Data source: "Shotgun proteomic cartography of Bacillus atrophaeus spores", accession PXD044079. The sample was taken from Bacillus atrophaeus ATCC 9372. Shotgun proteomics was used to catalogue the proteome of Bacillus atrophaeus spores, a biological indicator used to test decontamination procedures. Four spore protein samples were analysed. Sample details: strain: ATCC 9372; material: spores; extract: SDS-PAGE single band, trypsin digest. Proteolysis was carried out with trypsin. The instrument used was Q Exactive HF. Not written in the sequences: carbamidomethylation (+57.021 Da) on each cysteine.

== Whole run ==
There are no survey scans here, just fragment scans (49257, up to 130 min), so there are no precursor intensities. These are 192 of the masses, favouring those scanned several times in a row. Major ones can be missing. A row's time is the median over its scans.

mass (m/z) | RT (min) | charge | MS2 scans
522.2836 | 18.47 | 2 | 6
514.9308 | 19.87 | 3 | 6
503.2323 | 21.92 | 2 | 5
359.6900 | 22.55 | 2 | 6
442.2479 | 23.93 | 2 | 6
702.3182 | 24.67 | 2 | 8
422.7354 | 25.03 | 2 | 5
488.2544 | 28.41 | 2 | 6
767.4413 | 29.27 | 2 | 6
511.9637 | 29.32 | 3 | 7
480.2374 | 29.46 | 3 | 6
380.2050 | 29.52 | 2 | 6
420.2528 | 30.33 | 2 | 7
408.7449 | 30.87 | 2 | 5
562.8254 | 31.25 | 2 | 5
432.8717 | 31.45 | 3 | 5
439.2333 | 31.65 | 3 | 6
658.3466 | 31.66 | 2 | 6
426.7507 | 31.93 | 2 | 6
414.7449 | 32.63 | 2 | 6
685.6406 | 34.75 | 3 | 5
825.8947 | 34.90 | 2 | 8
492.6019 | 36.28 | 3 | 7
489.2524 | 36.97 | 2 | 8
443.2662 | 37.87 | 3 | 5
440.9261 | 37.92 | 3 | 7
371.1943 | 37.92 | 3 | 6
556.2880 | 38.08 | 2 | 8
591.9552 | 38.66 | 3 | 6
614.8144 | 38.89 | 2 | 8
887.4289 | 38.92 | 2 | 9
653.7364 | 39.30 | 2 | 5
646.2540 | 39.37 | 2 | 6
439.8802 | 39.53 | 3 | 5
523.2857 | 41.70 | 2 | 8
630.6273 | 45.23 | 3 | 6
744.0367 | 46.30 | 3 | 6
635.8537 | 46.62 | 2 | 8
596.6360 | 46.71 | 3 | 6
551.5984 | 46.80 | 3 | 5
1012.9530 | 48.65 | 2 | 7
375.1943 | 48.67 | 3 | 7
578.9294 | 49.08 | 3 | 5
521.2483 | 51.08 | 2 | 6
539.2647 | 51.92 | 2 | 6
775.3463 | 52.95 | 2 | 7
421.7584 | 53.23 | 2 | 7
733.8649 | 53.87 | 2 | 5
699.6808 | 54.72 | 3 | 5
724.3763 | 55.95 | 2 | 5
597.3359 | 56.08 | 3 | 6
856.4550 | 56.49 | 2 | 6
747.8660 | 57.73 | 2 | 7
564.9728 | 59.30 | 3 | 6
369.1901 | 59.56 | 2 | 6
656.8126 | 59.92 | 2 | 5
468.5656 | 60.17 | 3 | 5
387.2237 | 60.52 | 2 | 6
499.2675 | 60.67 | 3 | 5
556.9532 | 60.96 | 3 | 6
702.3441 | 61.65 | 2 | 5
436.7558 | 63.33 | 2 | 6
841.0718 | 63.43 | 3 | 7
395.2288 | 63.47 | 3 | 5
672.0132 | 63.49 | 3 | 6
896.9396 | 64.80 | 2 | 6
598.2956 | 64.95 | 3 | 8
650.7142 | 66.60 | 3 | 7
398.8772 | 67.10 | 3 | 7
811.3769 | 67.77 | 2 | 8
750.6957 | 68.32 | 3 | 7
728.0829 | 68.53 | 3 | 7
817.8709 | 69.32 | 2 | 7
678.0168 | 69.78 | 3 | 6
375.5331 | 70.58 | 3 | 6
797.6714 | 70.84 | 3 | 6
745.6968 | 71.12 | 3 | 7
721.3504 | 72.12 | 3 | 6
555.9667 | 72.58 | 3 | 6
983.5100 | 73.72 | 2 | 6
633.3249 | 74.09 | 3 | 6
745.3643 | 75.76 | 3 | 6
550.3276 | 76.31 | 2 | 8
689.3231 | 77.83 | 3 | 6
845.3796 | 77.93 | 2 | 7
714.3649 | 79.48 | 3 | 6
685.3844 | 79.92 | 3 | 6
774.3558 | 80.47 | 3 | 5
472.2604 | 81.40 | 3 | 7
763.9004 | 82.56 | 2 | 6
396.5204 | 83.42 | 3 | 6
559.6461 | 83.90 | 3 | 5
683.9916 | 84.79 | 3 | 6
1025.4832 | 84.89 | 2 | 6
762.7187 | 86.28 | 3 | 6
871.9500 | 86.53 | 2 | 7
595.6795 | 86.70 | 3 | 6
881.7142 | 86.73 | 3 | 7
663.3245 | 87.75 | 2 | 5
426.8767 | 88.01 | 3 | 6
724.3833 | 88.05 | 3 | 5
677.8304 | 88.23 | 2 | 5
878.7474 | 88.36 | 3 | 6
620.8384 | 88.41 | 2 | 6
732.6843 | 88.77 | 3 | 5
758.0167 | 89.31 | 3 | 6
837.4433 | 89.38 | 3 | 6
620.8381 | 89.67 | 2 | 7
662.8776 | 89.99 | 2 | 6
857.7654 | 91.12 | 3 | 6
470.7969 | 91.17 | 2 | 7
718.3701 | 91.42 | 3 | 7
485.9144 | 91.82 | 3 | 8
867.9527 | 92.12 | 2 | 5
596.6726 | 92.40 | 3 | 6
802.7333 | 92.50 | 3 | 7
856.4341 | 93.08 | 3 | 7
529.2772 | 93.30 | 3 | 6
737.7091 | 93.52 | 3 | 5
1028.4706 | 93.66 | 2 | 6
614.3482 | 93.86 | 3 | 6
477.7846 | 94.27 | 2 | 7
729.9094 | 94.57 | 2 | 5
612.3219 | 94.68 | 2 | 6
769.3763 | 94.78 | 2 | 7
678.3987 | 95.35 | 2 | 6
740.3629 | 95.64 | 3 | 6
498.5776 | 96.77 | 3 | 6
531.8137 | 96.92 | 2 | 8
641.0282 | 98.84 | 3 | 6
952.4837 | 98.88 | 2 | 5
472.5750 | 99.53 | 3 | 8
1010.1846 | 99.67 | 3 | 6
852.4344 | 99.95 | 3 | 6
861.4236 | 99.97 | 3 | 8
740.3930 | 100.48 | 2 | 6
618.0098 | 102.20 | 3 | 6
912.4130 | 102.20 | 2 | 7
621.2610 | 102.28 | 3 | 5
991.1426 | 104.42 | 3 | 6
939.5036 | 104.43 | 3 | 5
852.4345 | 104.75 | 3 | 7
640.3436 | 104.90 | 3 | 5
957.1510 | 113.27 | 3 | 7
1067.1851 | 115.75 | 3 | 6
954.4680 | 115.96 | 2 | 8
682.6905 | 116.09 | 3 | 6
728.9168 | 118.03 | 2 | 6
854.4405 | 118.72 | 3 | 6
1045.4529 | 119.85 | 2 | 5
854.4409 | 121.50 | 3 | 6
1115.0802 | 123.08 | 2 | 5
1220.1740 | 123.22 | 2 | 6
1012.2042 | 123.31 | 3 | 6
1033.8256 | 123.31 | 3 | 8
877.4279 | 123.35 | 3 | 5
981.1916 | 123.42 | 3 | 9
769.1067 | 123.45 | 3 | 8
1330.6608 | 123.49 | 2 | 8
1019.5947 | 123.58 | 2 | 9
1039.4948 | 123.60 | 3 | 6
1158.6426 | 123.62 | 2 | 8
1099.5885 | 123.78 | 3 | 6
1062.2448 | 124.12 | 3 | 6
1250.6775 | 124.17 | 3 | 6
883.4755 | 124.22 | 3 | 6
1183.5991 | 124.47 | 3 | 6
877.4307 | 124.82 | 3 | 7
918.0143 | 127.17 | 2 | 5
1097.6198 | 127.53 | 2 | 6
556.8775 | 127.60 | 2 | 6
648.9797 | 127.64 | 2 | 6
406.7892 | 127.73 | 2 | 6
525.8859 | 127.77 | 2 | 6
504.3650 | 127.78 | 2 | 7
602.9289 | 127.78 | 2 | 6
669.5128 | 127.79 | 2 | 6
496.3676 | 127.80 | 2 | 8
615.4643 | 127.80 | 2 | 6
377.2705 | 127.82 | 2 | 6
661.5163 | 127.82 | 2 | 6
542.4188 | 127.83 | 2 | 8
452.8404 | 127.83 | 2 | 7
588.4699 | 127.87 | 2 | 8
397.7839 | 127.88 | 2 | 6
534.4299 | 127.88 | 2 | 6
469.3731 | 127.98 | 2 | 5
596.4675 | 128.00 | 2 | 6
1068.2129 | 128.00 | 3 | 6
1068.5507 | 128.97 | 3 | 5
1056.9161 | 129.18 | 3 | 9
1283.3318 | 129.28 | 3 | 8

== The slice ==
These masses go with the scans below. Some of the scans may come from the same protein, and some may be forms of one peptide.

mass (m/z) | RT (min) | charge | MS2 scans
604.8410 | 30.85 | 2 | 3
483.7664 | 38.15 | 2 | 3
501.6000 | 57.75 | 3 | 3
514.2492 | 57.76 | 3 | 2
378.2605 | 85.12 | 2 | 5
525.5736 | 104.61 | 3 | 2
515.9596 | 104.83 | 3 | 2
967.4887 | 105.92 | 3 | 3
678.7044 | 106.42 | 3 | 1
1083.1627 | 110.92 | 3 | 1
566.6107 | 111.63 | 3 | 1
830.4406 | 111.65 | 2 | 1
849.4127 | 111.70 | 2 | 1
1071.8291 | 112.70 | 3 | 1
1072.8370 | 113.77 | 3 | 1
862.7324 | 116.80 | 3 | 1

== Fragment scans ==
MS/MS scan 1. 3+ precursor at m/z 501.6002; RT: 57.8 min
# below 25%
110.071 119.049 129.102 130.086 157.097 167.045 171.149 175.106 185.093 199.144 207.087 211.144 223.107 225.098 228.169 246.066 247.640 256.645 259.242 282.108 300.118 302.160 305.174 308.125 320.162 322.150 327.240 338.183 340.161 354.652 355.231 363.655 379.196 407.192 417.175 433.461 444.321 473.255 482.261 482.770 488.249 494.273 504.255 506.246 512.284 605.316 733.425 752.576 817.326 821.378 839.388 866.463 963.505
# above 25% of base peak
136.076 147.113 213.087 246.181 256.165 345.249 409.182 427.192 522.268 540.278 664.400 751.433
Proposed sequence: TTHSIPDSYGVVVK 0.99
Protein: Ribonuclease J (rnj, A0ABM5LVU7)
Peaks accounted for:
ion	m/z
imm H	110.071
y1-H2O	129.102
y1-NH3	130.086
imm Y	136.076
y1	147.113
internal-GV	157.097
internal-VV-CO	171.149
a2	175.106
b2-H2O	185.093
internal-VV	199.144
internal-HS-H2O	207.087
internal-IP	211.144
internal-PD	213.087
internal-HS	225.098
y2-H2O	228.169
y2	246.181
internal-GVV	256.165
internal-PDS-H2O	282.108
internal-PDS	300.118
internal-SYG	308.125
internal-YGV	320.162
b3-H2O	322.150
y3-H2O	327.240
internal-HSI	338.183
b3	340.161
y3	345.249
internal-GVVV	355.231
internal-SYGV	407.192
b4-H2O	409.182
b4	427.192
y4	444.321
y9-H2O²⁺	473.255
y9²⁺	482.261
a5	512.284
b5-H2O	522.268
b5	540.278
y6	664.400
y7-H2O	733.425
y7	751.433
b8-H2O	821.378
b8	839.388
y8	866.463
y9	963.505

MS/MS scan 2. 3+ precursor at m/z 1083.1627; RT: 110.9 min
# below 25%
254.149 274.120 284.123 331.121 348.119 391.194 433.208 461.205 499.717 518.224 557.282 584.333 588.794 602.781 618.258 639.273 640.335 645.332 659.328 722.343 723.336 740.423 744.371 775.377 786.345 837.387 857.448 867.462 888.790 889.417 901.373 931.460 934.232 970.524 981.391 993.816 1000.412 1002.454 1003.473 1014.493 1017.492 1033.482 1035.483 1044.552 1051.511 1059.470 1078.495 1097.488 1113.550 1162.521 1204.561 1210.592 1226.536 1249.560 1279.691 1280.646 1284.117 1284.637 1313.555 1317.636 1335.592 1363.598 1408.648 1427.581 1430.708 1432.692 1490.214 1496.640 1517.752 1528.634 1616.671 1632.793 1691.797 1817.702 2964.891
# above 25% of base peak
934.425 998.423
Proposed sequence: M[Oxidation]AEIGKEGVLCLLSDSTNSEVPDFTM[Oxidation]SER 0.99
Protein: Ribonuclease J (rnj, A0ABM5LVU7)
Peaks accounted for:
ion	m/z
internal-LC	274.120
b3-CH4SO	284.123
internal-NSE	331.121
b3	348.119
y3	391.194
a4	433.208
b4	461.205
y8²⁺	499.717
b5	518.224
b11²⁺	602.781
y5	639.273
b12²⁺	659.328
y6-CH4SO	722.343
b7	775.377
y6	786.345
y7	901.373
b9	931.460
y8-CH4SO	934.425
y8-NH3	981.391
y8	998.423
b10	1044.552
y9	1097.488
b11	1204.561
y10	1226.536
y11-CH4SO	1249.560
y11	1313.555
b12	1317.636
y12-CH4SO	1363.598
b14	1517.752
y13	1528.634
b15	1632.793

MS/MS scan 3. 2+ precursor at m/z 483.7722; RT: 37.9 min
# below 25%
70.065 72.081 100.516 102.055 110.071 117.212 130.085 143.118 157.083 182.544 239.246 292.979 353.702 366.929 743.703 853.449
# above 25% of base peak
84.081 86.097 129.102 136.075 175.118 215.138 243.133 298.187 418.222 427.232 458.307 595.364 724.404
Proposed sequence: LEEHGLLR 0.99
Protein: Ribonuclease J (rnj, A0ABM5LVU7)
Peaks accounted for:
ion	m/z
imm L/I	86.097
imm E	102.055
imm H	110.071
y1	175.118
a2	215.138
b2	243.133
y5²⁺	298.187
y6-H2O²⁺	353.702
y7-H2O²⁺	418.222
y7²⁺	427.232
y4	458.307
y5	595.364
y6	724.404
y7	853.449

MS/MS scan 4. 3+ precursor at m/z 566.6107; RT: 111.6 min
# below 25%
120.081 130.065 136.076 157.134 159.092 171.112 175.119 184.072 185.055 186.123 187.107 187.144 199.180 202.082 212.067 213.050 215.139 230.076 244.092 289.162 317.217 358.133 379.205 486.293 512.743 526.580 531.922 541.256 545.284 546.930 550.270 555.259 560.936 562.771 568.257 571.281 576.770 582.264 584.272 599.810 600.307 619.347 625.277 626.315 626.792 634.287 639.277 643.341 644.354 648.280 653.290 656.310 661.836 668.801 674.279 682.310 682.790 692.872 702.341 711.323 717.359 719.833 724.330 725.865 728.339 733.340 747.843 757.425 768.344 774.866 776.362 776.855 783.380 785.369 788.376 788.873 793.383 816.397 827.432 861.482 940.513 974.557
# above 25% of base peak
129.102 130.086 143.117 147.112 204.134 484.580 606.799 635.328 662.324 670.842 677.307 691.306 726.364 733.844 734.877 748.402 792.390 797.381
Proposed sequence: NDQAAVFALGGLGEIGK plus a calcium ion in place of two protons (+37.947 Da), site not determined 0.90
Protein: Ribonuclease J (rnj, A0ABM5LVU7)
Peaks accounted for:
ion	m/z
imm F	120.081
y1-H2O	129.102
y1-NH3	130.086
y1	147.112
y2-H2O	186.123
y2-NH3	187.107
a2	202.082
y2	204.134
b2-H2O	212.067
b2-NH3	213.050
b2	230.076
y3	317.217
b3	358.133
y11²⁺	550.270
precursor-NH3³⁺	560.936
y12²⁺	599.810
y12²⁺ iso1	600.307
y13-H2O²⁺	626.315
y13²⁺	635.328
y14-H2O²⁺	661.836
y14-NH3²⁺	662.324
y14²⁺	670.842
y7	711.323
y15-H2O²⁺	725.865
y15-NH3²⁺	726.364
b7-H2O	728.339
y15²⁺	734.877
y8	768.344
y16-H2O²⁺	783.380
y16²⁺	792.390

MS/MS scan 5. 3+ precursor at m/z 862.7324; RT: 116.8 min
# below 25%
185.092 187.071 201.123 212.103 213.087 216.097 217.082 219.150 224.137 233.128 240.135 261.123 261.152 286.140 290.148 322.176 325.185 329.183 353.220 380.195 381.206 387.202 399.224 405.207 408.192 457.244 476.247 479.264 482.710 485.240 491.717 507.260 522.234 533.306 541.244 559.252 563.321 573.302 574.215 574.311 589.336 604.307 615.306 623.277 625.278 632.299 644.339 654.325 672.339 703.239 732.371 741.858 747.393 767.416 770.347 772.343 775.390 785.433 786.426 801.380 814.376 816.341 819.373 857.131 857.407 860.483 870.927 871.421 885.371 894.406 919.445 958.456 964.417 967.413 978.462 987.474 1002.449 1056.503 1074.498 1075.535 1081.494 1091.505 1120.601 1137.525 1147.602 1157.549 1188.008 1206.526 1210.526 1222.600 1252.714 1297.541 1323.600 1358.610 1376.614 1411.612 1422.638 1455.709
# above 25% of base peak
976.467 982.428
Proposed sequence: EGVLCLLSDSTNSEVPDFTMSER 0.99
Protein: Ribonuclease J (rnj, A0ABM5LVU7)
Peaks accounted for:
ion	m/z
internal-PD-CO	185.092
b2	187.071
internal-LS	201.123
internal-PD	213.087
internal-TN	216.097
internal-SE	217.082
b3	286.140
b4-H2O	381.206
internal-LCL	387.202
b4	399.224
y8-H2O²⁺	482.710
y8²⁺	491.717
y4	522.234
y9²⁺	541.244
b5	559.252
y5	623.277
a6	644.339
b6-H2O	654.325
b6	672.339
b7-H2O	767.416
y6	770.347
b7	785.433
y7	885.371
y8-H2O	964.417
y8	982.428
b9	987.474
b10-H2O	1056.503
b10	1074.498
y9	1081.494
b11-H2O	1157.549
y10	1210.526
b13-H2O	1358.610
b13	1376.614
y12	1411.612

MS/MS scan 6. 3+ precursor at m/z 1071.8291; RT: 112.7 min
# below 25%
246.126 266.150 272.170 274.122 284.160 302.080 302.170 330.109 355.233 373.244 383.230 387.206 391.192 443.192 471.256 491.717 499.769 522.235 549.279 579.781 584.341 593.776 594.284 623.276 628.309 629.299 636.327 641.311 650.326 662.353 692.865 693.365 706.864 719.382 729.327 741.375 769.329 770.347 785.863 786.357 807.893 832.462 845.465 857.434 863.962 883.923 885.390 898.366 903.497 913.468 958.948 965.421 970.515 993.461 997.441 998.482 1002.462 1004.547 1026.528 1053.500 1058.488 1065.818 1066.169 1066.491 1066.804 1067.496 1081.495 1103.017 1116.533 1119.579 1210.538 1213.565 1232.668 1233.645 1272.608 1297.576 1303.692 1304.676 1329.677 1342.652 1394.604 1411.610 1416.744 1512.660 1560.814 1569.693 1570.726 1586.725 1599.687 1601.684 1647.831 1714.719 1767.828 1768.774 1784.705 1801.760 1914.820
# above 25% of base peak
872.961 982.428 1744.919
Relative to scan 5, this peptide measures about 627.29 Da heavier. The peaks in common include that scan's y5, y6, y7, y8, y8²⁺, y9, y10 and y12. Shifted by that mass: scan 5's b4 to 1026.528 (b10 here).
Proposed sequence: M[Oxidation]AE[Dehydrated]IGKEGVLCLLSDSTNSEVPDFTMSER 0.85
Protein: Ribonuclease J (rnj, A0ABM5LVU7)
Peaks accounted for:
ion	m/z
internal-LC-CO	246.126
internal-LC	274.122
b3	330.109
internal-LCL	387.206
y3	391.192
b4	443.192
y8²⁺	491.717
y4	522.235
b11²⁺	593.776
y5	623.276
b6	628.309
b12-H2O²⁺	641.311
b12²⁺	650.326
b13²⁺	706.864
b14-H2O²⁺	741.375
y6	770.347
b15²⁺	807.893
y7	885.390
b18²⁺	958.948
y8	982.428
b19-H2O²⁺	993.461
b19²⁺	1002.462
b10	1026.528
b20-NH3²⁺	1058.488
precursor-H2O³⁺	1065.818
precursor-NH3³⁺	1066.169
y9	1081.495
b21²⁺	1116.533
y10	1210.538
b23-H2O²⁺	1213.565
y11	1297.576
y12-NH3	1394.604
y12	1411.610
y13	1512.660
y14	1599.687
y15	1714.719
y16-NH3	1784.705
y16	1801.760
y17	1914.820

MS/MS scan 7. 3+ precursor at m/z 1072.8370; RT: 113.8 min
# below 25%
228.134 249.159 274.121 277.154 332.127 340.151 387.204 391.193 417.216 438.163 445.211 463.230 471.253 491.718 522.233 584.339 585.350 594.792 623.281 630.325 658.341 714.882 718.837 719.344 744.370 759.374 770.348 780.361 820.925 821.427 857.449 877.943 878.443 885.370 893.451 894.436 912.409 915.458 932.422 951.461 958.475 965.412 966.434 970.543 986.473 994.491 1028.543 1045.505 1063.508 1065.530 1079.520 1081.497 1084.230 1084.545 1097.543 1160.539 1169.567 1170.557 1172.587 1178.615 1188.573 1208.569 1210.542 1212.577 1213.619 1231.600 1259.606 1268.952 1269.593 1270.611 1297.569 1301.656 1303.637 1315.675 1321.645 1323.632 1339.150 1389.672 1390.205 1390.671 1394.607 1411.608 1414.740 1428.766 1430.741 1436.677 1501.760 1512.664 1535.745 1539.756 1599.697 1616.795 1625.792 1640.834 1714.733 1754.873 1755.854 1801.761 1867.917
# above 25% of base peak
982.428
Proposed sequence: MAEIGKEGVLCLLSDSTNSEVPDFTMSER as its M+1 isotope 0.99
Protein: Ribonuclease J (rnj, A0ABM5LVU7)
Peaks accounted for:
ion	m/z
internal-LC	274.121
b3	332.127
internal-LCL	387.204
y3	391.193
a4	417.216
b4	445.211
y8²⁺	491.718
y4	522.233
b11²⁺	594.792
y5	623.281
b6	630.325
b7	759.374
y6	770.348
y7	885.370
b17-NH3²⁺	894.436
b9	915.458
b18-NH3²⁺	951.461
y8	982.428
b10	1028.543
y9	1081.497
b11-H2O	1170.557
b11	1188.573
y10	1210.542
y11	1297.569
b12	1301.656
y12	1411.608
b13	1414.740
b14	1501.760
y13	1512.664
y14	1599.697
b15	1616.795
y15	1714.733
y16	1801.761

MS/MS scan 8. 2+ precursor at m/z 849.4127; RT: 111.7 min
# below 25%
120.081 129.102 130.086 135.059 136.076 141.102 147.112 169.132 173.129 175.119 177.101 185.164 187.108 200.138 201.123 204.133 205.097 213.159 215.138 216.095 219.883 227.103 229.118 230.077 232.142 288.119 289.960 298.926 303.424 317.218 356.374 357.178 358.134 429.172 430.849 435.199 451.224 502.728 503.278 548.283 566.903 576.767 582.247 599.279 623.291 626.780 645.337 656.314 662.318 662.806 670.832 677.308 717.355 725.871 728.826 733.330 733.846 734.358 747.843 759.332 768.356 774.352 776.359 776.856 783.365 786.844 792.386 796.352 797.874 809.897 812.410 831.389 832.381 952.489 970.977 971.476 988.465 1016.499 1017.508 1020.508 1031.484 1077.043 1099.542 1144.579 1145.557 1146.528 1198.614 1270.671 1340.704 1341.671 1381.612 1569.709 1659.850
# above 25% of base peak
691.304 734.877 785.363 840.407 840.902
Same neutral mass as scan 4, in a different charge state and at about the same time. Recurring here: that scan's b2, b3, y1, y2, y3, y8, y15²⁺ and y16²⁺.
Proposed sequence: NDQAAVFALGGLGEIGK with a calcium ion in place of two protons (+37.947 Da) (unlocalised) 0.90
Protein: Ribonuclease J (rnj, A0ABM5LVU7)
Peaks accounted for:
ion	m/z
imm F	120.081
y1-H2O	129.102
y1-NH3	130.086
y1	147.112
y2-NH3	187.108
y2	204.133
b2	230.077
y3	317.218
b3	358.134
b4	429.172
b6-NH3	582.247
b6	599.279
y15-H2O²⁺	725.871
y15²⁺	734.877
y8	768.356
y16²⁺	792.386
precursor-H2O²⁺	840.407
precursor-NH3²⁺	840.902
y10	952.489
y11	1099.542
y12	1198.614
y14	1340.704
b14	1381.612

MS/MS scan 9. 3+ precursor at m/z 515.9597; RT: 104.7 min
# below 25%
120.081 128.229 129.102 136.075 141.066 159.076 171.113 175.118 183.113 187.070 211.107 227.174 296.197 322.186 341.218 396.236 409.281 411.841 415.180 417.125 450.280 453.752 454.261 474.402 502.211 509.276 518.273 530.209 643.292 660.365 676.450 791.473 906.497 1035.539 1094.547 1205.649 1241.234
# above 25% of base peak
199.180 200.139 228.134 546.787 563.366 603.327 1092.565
Proposed sequence: LNIIGEDDIIKFR 0.99
Protein: Ribonuclease J (rnj, A0ABM5LVU7)
Peaks accounted for:
ion	m/z
imm F	120.081
internal-GE-CO	159.076
internal-IG	171.113
y1	175.118
internal-GE	187.070
internal-II-CO	199.180
a2	200.139
b2-NH3	211.107
internal-II	227.174
b2	228.134
y2	322.186
b3	341.218
y6²⁺	396.236
internal-IGED	415.180
internal-GEDD	417.125
y3	450.280
y7²⁺	453.752
y8-H2O²⁺	509.276
y8²⁺	518.273
y9²⁺	546.787
y4	563.366
y10²⁺	603.327
y5	676.450
y6	791.473
y7	906.497
y8	1035.539
y9	1092.565
y10	1205.649

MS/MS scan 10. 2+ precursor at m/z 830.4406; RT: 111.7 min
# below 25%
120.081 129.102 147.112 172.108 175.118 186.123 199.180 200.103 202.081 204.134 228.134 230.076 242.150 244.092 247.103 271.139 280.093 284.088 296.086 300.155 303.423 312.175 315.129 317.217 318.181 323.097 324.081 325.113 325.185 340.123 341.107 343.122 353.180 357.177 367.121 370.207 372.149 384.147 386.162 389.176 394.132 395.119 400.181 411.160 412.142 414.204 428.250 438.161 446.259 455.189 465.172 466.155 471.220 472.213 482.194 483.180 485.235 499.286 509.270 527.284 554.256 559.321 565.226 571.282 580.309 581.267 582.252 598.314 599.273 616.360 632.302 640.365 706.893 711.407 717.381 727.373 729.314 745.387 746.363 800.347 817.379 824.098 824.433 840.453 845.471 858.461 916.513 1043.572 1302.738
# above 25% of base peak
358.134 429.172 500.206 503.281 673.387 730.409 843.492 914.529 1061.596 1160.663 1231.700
Against scan 4, the neutral mass is about 37.94 Da lighter. Shared peaks include that scan's b2, b3, y1, y2 and y3. Shifted by that mass: scan 4's y7 to 673.387, y8 to 730.409.
Proposed sequence: NDQAAVFALGGLGEIGK 0.99
Protein: Ribonuclease J (rnj, A0ABM5LVU7)
Peaks accounted for:
ion	m/z
imm F	120.081
y1-H2O	129.102
y1	147.112
internal-QA-CO	172.108
y2-H2O	186.123
internal-QA	200.103
a2	202.081
y2	204.134
internal-LGG	228.134
b2	230.076
internal-AAV	242.150
internal-DQ	244.092
internal-QAA	271.139
internal-LGE	300.155
internal-DQA	315.129
y3	317.217
internal-AVF	318.181
b3-H2O	340.123
b3-NH3	341.107
internal-GLGE	357.177
b3	358.134
internal-QAAV	370.207
b4-H2O	411.160
b4-NH3	412.142
y4-H2O	428.250
b4	429.172
y4	446.259
a5	472.213
b5-H2O	482.194
b5-NH3	483.180
b5	500.206
y5	503.281
a6	571.282
b6-H2O	581.267
b6-NH3	582.252
b6	599.273
y6	616.360
y7	673.387
y15-H2O²⁺	706.893
b7-NH3	729.314
y8	730.409
b8	817.379
y9	843.492
y10	914.529
y11	1061.596
y12	1160.663
y13	1231.700
y14	1302.738

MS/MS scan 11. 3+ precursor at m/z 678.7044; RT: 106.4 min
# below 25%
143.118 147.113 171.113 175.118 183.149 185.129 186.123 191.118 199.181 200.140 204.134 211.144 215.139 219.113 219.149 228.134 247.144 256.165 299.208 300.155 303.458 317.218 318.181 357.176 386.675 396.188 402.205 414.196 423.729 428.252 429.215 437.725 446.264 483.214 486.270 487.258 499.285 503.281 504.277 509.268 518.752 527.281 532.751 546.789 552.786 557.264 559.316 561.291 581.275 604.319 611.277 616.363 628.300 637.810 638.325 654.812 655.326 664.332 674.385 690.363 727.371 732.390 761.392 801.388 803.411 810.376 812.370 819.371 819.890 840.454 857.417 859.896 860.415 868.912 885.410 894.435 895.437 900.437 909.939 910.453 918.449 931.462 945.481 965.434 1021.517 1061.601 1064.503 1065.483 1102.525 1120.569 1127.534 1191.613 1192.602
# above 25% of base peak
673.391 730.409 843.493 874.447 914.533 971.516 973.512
Relative to scan 10, this peptide measures about 374.22 Da heavier. The peaks in common include scan 10's y4, y5, y6, y7, y8, y9, y10 and y11. Shifted by that mass: that scan's b4 to 803.411 (b7 here), b5 to 874.447 (b8 here), b6 to 973.512 (b9 here), b8 to 1191.613 (b11 here).
Proposed sequence: FVKNDQAAVFALGGLGEIGK 0.99
Protein: Ribonuclease J (rnj, A0ABM5LVU7)
Peaks accounted for:
ion	m/z
internal-AV-CO	143.118
y1	147.113
internal-AV	171.113
internal-AL	185.129
y2-H2O	186.123
internal-FA-CO	191.118
y2	204.134
internal-FA	219.113
a2	219.149
internal-LGG	228.134
b2	247.144
y3-H2O	299.208
internal-LGE	300.155
y3	317.218
internal-AVF	318.181
internal-GLGE	357.176
b7²⁺	402.205
y4-H2O	428.252
b8-NH3²⁺	429.215
b8²⁺	437.725
y4	446.264
b9²⁺	487.258
y5	503.281
y6	616.363
y7	673.391
y8	730.409
b7	803.411
y9	843.493
b8-NH3	857.417
b8	874.447
y10	914.533
b9	973.512
y11	1061.601
b10	1120.569
b11	1191.613

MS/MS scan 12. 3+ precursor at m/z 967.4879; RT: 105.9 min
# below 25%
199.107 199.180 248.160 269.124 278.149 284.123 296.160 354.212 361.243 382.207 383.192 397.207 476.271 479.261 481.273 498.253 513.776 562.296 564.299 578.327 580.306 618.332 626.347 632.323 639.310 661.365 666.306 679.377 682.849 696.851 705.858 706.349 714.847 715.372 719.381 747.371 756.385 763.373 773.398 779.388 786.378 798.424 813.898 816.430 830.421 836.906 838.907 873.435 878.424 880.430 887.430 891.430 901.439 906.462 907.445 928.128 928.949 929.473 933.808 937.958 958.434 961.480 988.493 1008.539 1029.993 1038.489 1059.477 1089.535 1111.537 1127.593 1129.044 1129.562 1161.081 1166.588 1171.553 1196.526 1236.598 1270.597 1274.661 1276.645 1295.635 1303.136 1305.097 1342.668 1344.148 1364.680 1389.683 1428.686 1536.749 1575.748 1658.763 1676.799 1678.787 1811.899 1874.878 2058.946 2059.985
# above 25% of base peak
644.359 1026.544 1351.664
Proposed sequence: TPPGNIVHTGDFKFDFTPVGEPADLTK 0.99
Protein: Ribonuclease J (rnj, A0ABM5LVU7)
Peaks accounted for:
ion	m/z
b2	199.107
y2	248.160
internal-PGN	269.124
b3-H2O	278.149
internal-GEP	284.123
b3	296.160
y3	361.243
internal-PGNI	382.207
internal-PVGE	383.192
internal-PADL	397.207
y4	476.271
internal-PPGNI	479.261
internal-PGNIV	481.273
internal-PADLT	498.253
y10²⁺	513.776
b6-H2O	562.296
y11²⁺	564.299
internal-PPGNIV	578.327
b6	580.306
internal-PGNIVH	618.332
y6-H2O	626.347
y6	644.359
b7-H2O	661.365
b7	679.377
b13²⁺	682.849
b14-H2O²⁺	747.371
b14²⁺	756.385
y7	773.398
b8-H2O	798.424
b15²⁺	813.898
b8	816.430
y8	830.421
b16-H2O²⁺	878.424
b16²⁺	887.430
y16²⁺	906.462
b17-H2O²⁺	928.949
b17²⁺	937.958
precursor-H2O³⁺	961.480
y10-H2O	1008.539
y10	1026.544
b11	1089.535
y20²⁺	1111.537
y11	1127.593
b21²⁺	1129.044
y21²⁺	1161.081
b12	1236.598
b24²⁺	1270.597
y12	1274.661
y24²⁺	1303.136
y25-H2O²⁺	1342.668
y25²⁺	1351.664
b13	1364.680
y13	1389.683
y14	1536.749
y16	1811.899

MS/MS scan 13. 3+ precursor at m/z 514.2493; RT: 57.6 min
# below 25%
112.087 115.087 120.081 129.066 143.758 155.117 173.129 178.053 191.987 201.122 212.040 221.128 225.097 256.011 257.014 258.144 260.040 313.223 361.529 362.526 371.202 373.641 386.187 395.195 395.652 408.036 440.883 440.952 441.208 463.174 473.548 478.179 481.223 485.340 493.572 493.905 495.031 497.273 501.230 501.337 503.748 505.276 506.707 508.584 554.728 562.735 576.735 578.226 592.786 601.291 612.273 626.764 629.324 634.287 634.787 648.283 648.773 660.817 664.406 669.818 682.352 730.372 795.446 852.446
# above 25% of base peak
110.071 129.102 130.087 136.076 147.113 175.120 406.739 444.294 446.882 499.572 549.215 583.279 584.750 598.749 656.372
Against scan 1, the neutral mass is about 37.95 Da heavier. Shared peaks include scan 1's y1 and y6. Moved by the same mass, divided by the ion's charge: scan 1's y9²⁺ to 501.230.
Proposed sequence: TTHSIPDSYGVVVK with a calcium ion in place of two protons (+37.947 Da) (unlocalised) 0.90
Protein: Ribonuclease J (rnj, A0ABM5LVU7)
Peaks accounted for:
ion	m/z
imm H	110.071
y1-H2O	129.102
y1-NH3	130.087
imm Y	136.076
y1	147.113
y3²⁺	173.129
b7²⁺	395.652
y12³⁺	446.882
y9²⁺	501.230
y5	501.337
b10²⁺	549.215
y11-NH3²⁺	592.786
b11²⁺	598.749
y11²⁺	601.291
b12²⁺	648.283
y12-H2O²⁺	660.817
y6	664.406
y12²⁺	669.818

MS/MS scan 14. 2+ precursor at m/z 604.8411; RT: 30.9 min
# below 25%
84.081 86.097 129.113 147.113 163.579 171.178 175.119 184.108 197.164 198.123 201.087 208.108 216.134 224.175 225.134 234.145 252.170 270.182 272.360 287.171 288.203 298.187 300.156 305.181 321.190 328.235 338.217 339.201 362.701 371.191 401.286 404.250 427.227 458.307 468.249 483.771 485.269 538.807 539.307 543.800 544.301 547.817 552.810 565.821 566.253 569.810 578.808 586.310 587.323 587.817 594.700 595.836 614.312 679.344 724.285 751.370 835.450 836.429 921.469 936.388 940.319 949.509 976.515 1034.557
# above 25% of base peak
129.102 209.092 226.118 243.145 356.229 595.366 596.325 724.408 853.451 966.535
Compared with scan 3, this peptide measures about 242.14 Da heavier. The peaks in common include scan 3's y1, y4, y5, y5²⁺, y6, y7 and y7²⁺. Shifted by that mass: that scan's b2 to 485.269 (b4 here).
Proposed sequence: NKLEEHGLLR 0.99
Protein: Ribonuclease J (rnj, A0ABM5LVU7)
Peaks accounted for:
ion	m/z
imm K-NH3	84.081
imm L/I	86.097
imm R	129.113
y1	175.119
b2-H2O	225.134
b2-NH3	226.118
b2	243.145
y2	288.203
y5²⁺	298.187
a3	328.235
b3-H2O	338.217
b3-NH3	339.201
b3	356.229
y3	401.286
y7²⁺	427.227
y4	458.307
b4-NH3	468.249
y8²⁺	483.771
b4	485.269
y9-H2O²⁺	538.807
y9-NH3²⁺	539.307
y9²⁺	547.817
y5	595.366
precursor-H2O²⁺	595.836
precursor-NH3²⁺	596.325
b5	614.312
y6	724.408
b6	751.370
y7-NH3	836.429
y7	853.451
b8	921.469
y8-NH3	949.509
y8	966.535
b9	1034.557

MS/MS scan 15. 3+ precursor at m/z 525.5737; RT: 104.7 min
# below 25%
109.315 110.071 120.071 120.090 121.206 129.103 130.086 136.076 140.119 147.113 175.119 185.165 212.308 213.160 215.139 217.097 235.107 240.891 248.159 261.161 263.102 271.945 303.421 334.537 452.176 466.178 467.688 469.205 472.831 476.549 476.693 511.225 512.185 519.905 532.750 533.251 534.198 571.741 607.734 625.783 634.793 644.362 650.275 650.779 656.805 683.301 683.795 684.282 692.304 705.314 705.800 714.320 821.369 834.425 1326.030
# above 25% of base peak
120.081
Proposed sequence: FDFTPVGEPADLTK and a calcium ion in place of two protons (+37.947 Da), position not fixed by the fragments 0.40
Protein: Ribonuclease J (rnj, A0ABM5LVU7), if the peptide is right
Peaks accounted for:
ion	m/z
imm F	120.081
y1-H2O	129.103
y1-NH3	130.086
y1	147.113
internal-LT	215.139
a2	235.107
y2	248.159
b2	263.102
y13³⁺	476.549
b4	511.225
y10²⁺	532.750
y10²⁺ iso1	533.251
y6	644.362
y12²⁺	656.805
y13-H2O²⁺	705.314
y13-NH3²⁺	705.800
y13²⁺	714.320

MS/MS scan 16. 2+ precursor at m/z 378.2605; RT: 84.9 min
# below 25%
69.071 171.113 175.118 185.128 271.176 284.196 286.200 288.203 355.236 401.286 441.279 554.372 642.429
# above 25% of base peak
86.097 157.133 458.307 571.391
Proposed sequence: LAIGLLR 0.99
Protein: Ribonuclease J (rnj, A0ABM5LVU7)
Peaks accounted for:
ion	m/z
imm L/I	86.097
a2	157.133
internal-IG	171.113
y1	175.118
b2	185.128
y2-NH3	271.176
internal-IGL	284.196
y5²⁺	286.200
y2	288.203
b4	355.236
y3	401.286
y4-NH3	441.279
y4	458.307
y5	571.391
y6	642.429

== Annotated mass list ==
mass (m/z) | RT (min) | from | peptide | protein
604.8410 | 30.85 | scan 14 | NKLEEHGLLR | rnj
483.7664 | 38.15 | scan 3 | LEEHGLLR | rnj
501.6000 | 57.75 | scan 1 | TTHSIPDSYGVVVK | rnj
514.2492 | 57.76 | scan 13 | TTHSIPDSYGVVVK, carrying a calcium ion in place of two protons (+37.947 Da) at an undetermined site | rnj
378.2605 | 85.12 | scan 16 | LAIGLLR | rnj
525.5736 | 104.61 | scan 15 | FDFTPVGEPADLTK with a calcium ion in place of two protons (+37.947 Da) (unlocalised) (only a guess) | rnj, if the peptide is right
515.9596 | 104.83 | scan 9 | LNIIGEDDIIKFR | rnj
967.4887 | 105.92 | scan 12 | TPPGNIVHTGDFKFDFTPVGEPADLTK | rnj
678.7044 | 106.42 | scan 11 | FVKNDQAAVFALGGLGEIGK | rnj
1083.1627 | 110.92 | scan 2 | M[Oxidation]AEIGKEGVLCLLSDSTNSEVPDFTM[Oxidation]SER | rnj
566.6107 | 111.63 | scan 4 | NDQAAVFALGGLGEIGK with a calcium ion in place of two protons (+37.947 Da); the site is not settled | rnj
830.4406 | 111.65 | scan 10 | NDQAAVFALGGLGEIGK | rnj
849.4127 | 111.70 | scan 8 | NDQAAVFALGGLGEIGK + a calcium ion in place of two protons (+37.947 Da) (site open) | rnj
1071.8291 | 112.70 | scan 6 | M[Oxidation]AE[Dehydrated]IGKEGVLCLLSDSTNSEVPDFTMSER | rnj
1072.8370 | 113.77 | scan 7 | MAEIGKEGVLCLLSDSTNSEVPDFTMSER as its M+1 isotope | rnj
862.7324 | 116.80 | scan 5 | EGVLCLLSDSTNSEVPDFTMSER | rnj

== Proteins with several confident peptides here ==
- Scans 1, 2, 3, 4, 5, 6, 7, 8, 9, 10, 11, 12, 13, 14 and 16: 10 peptides of Ribonuclease J (rnj, A0ABM5LVU7). These scans cover residues 3-22, 99-115, 119-131 and 140-209 of its 555 residues. Scan 15 may belong here too.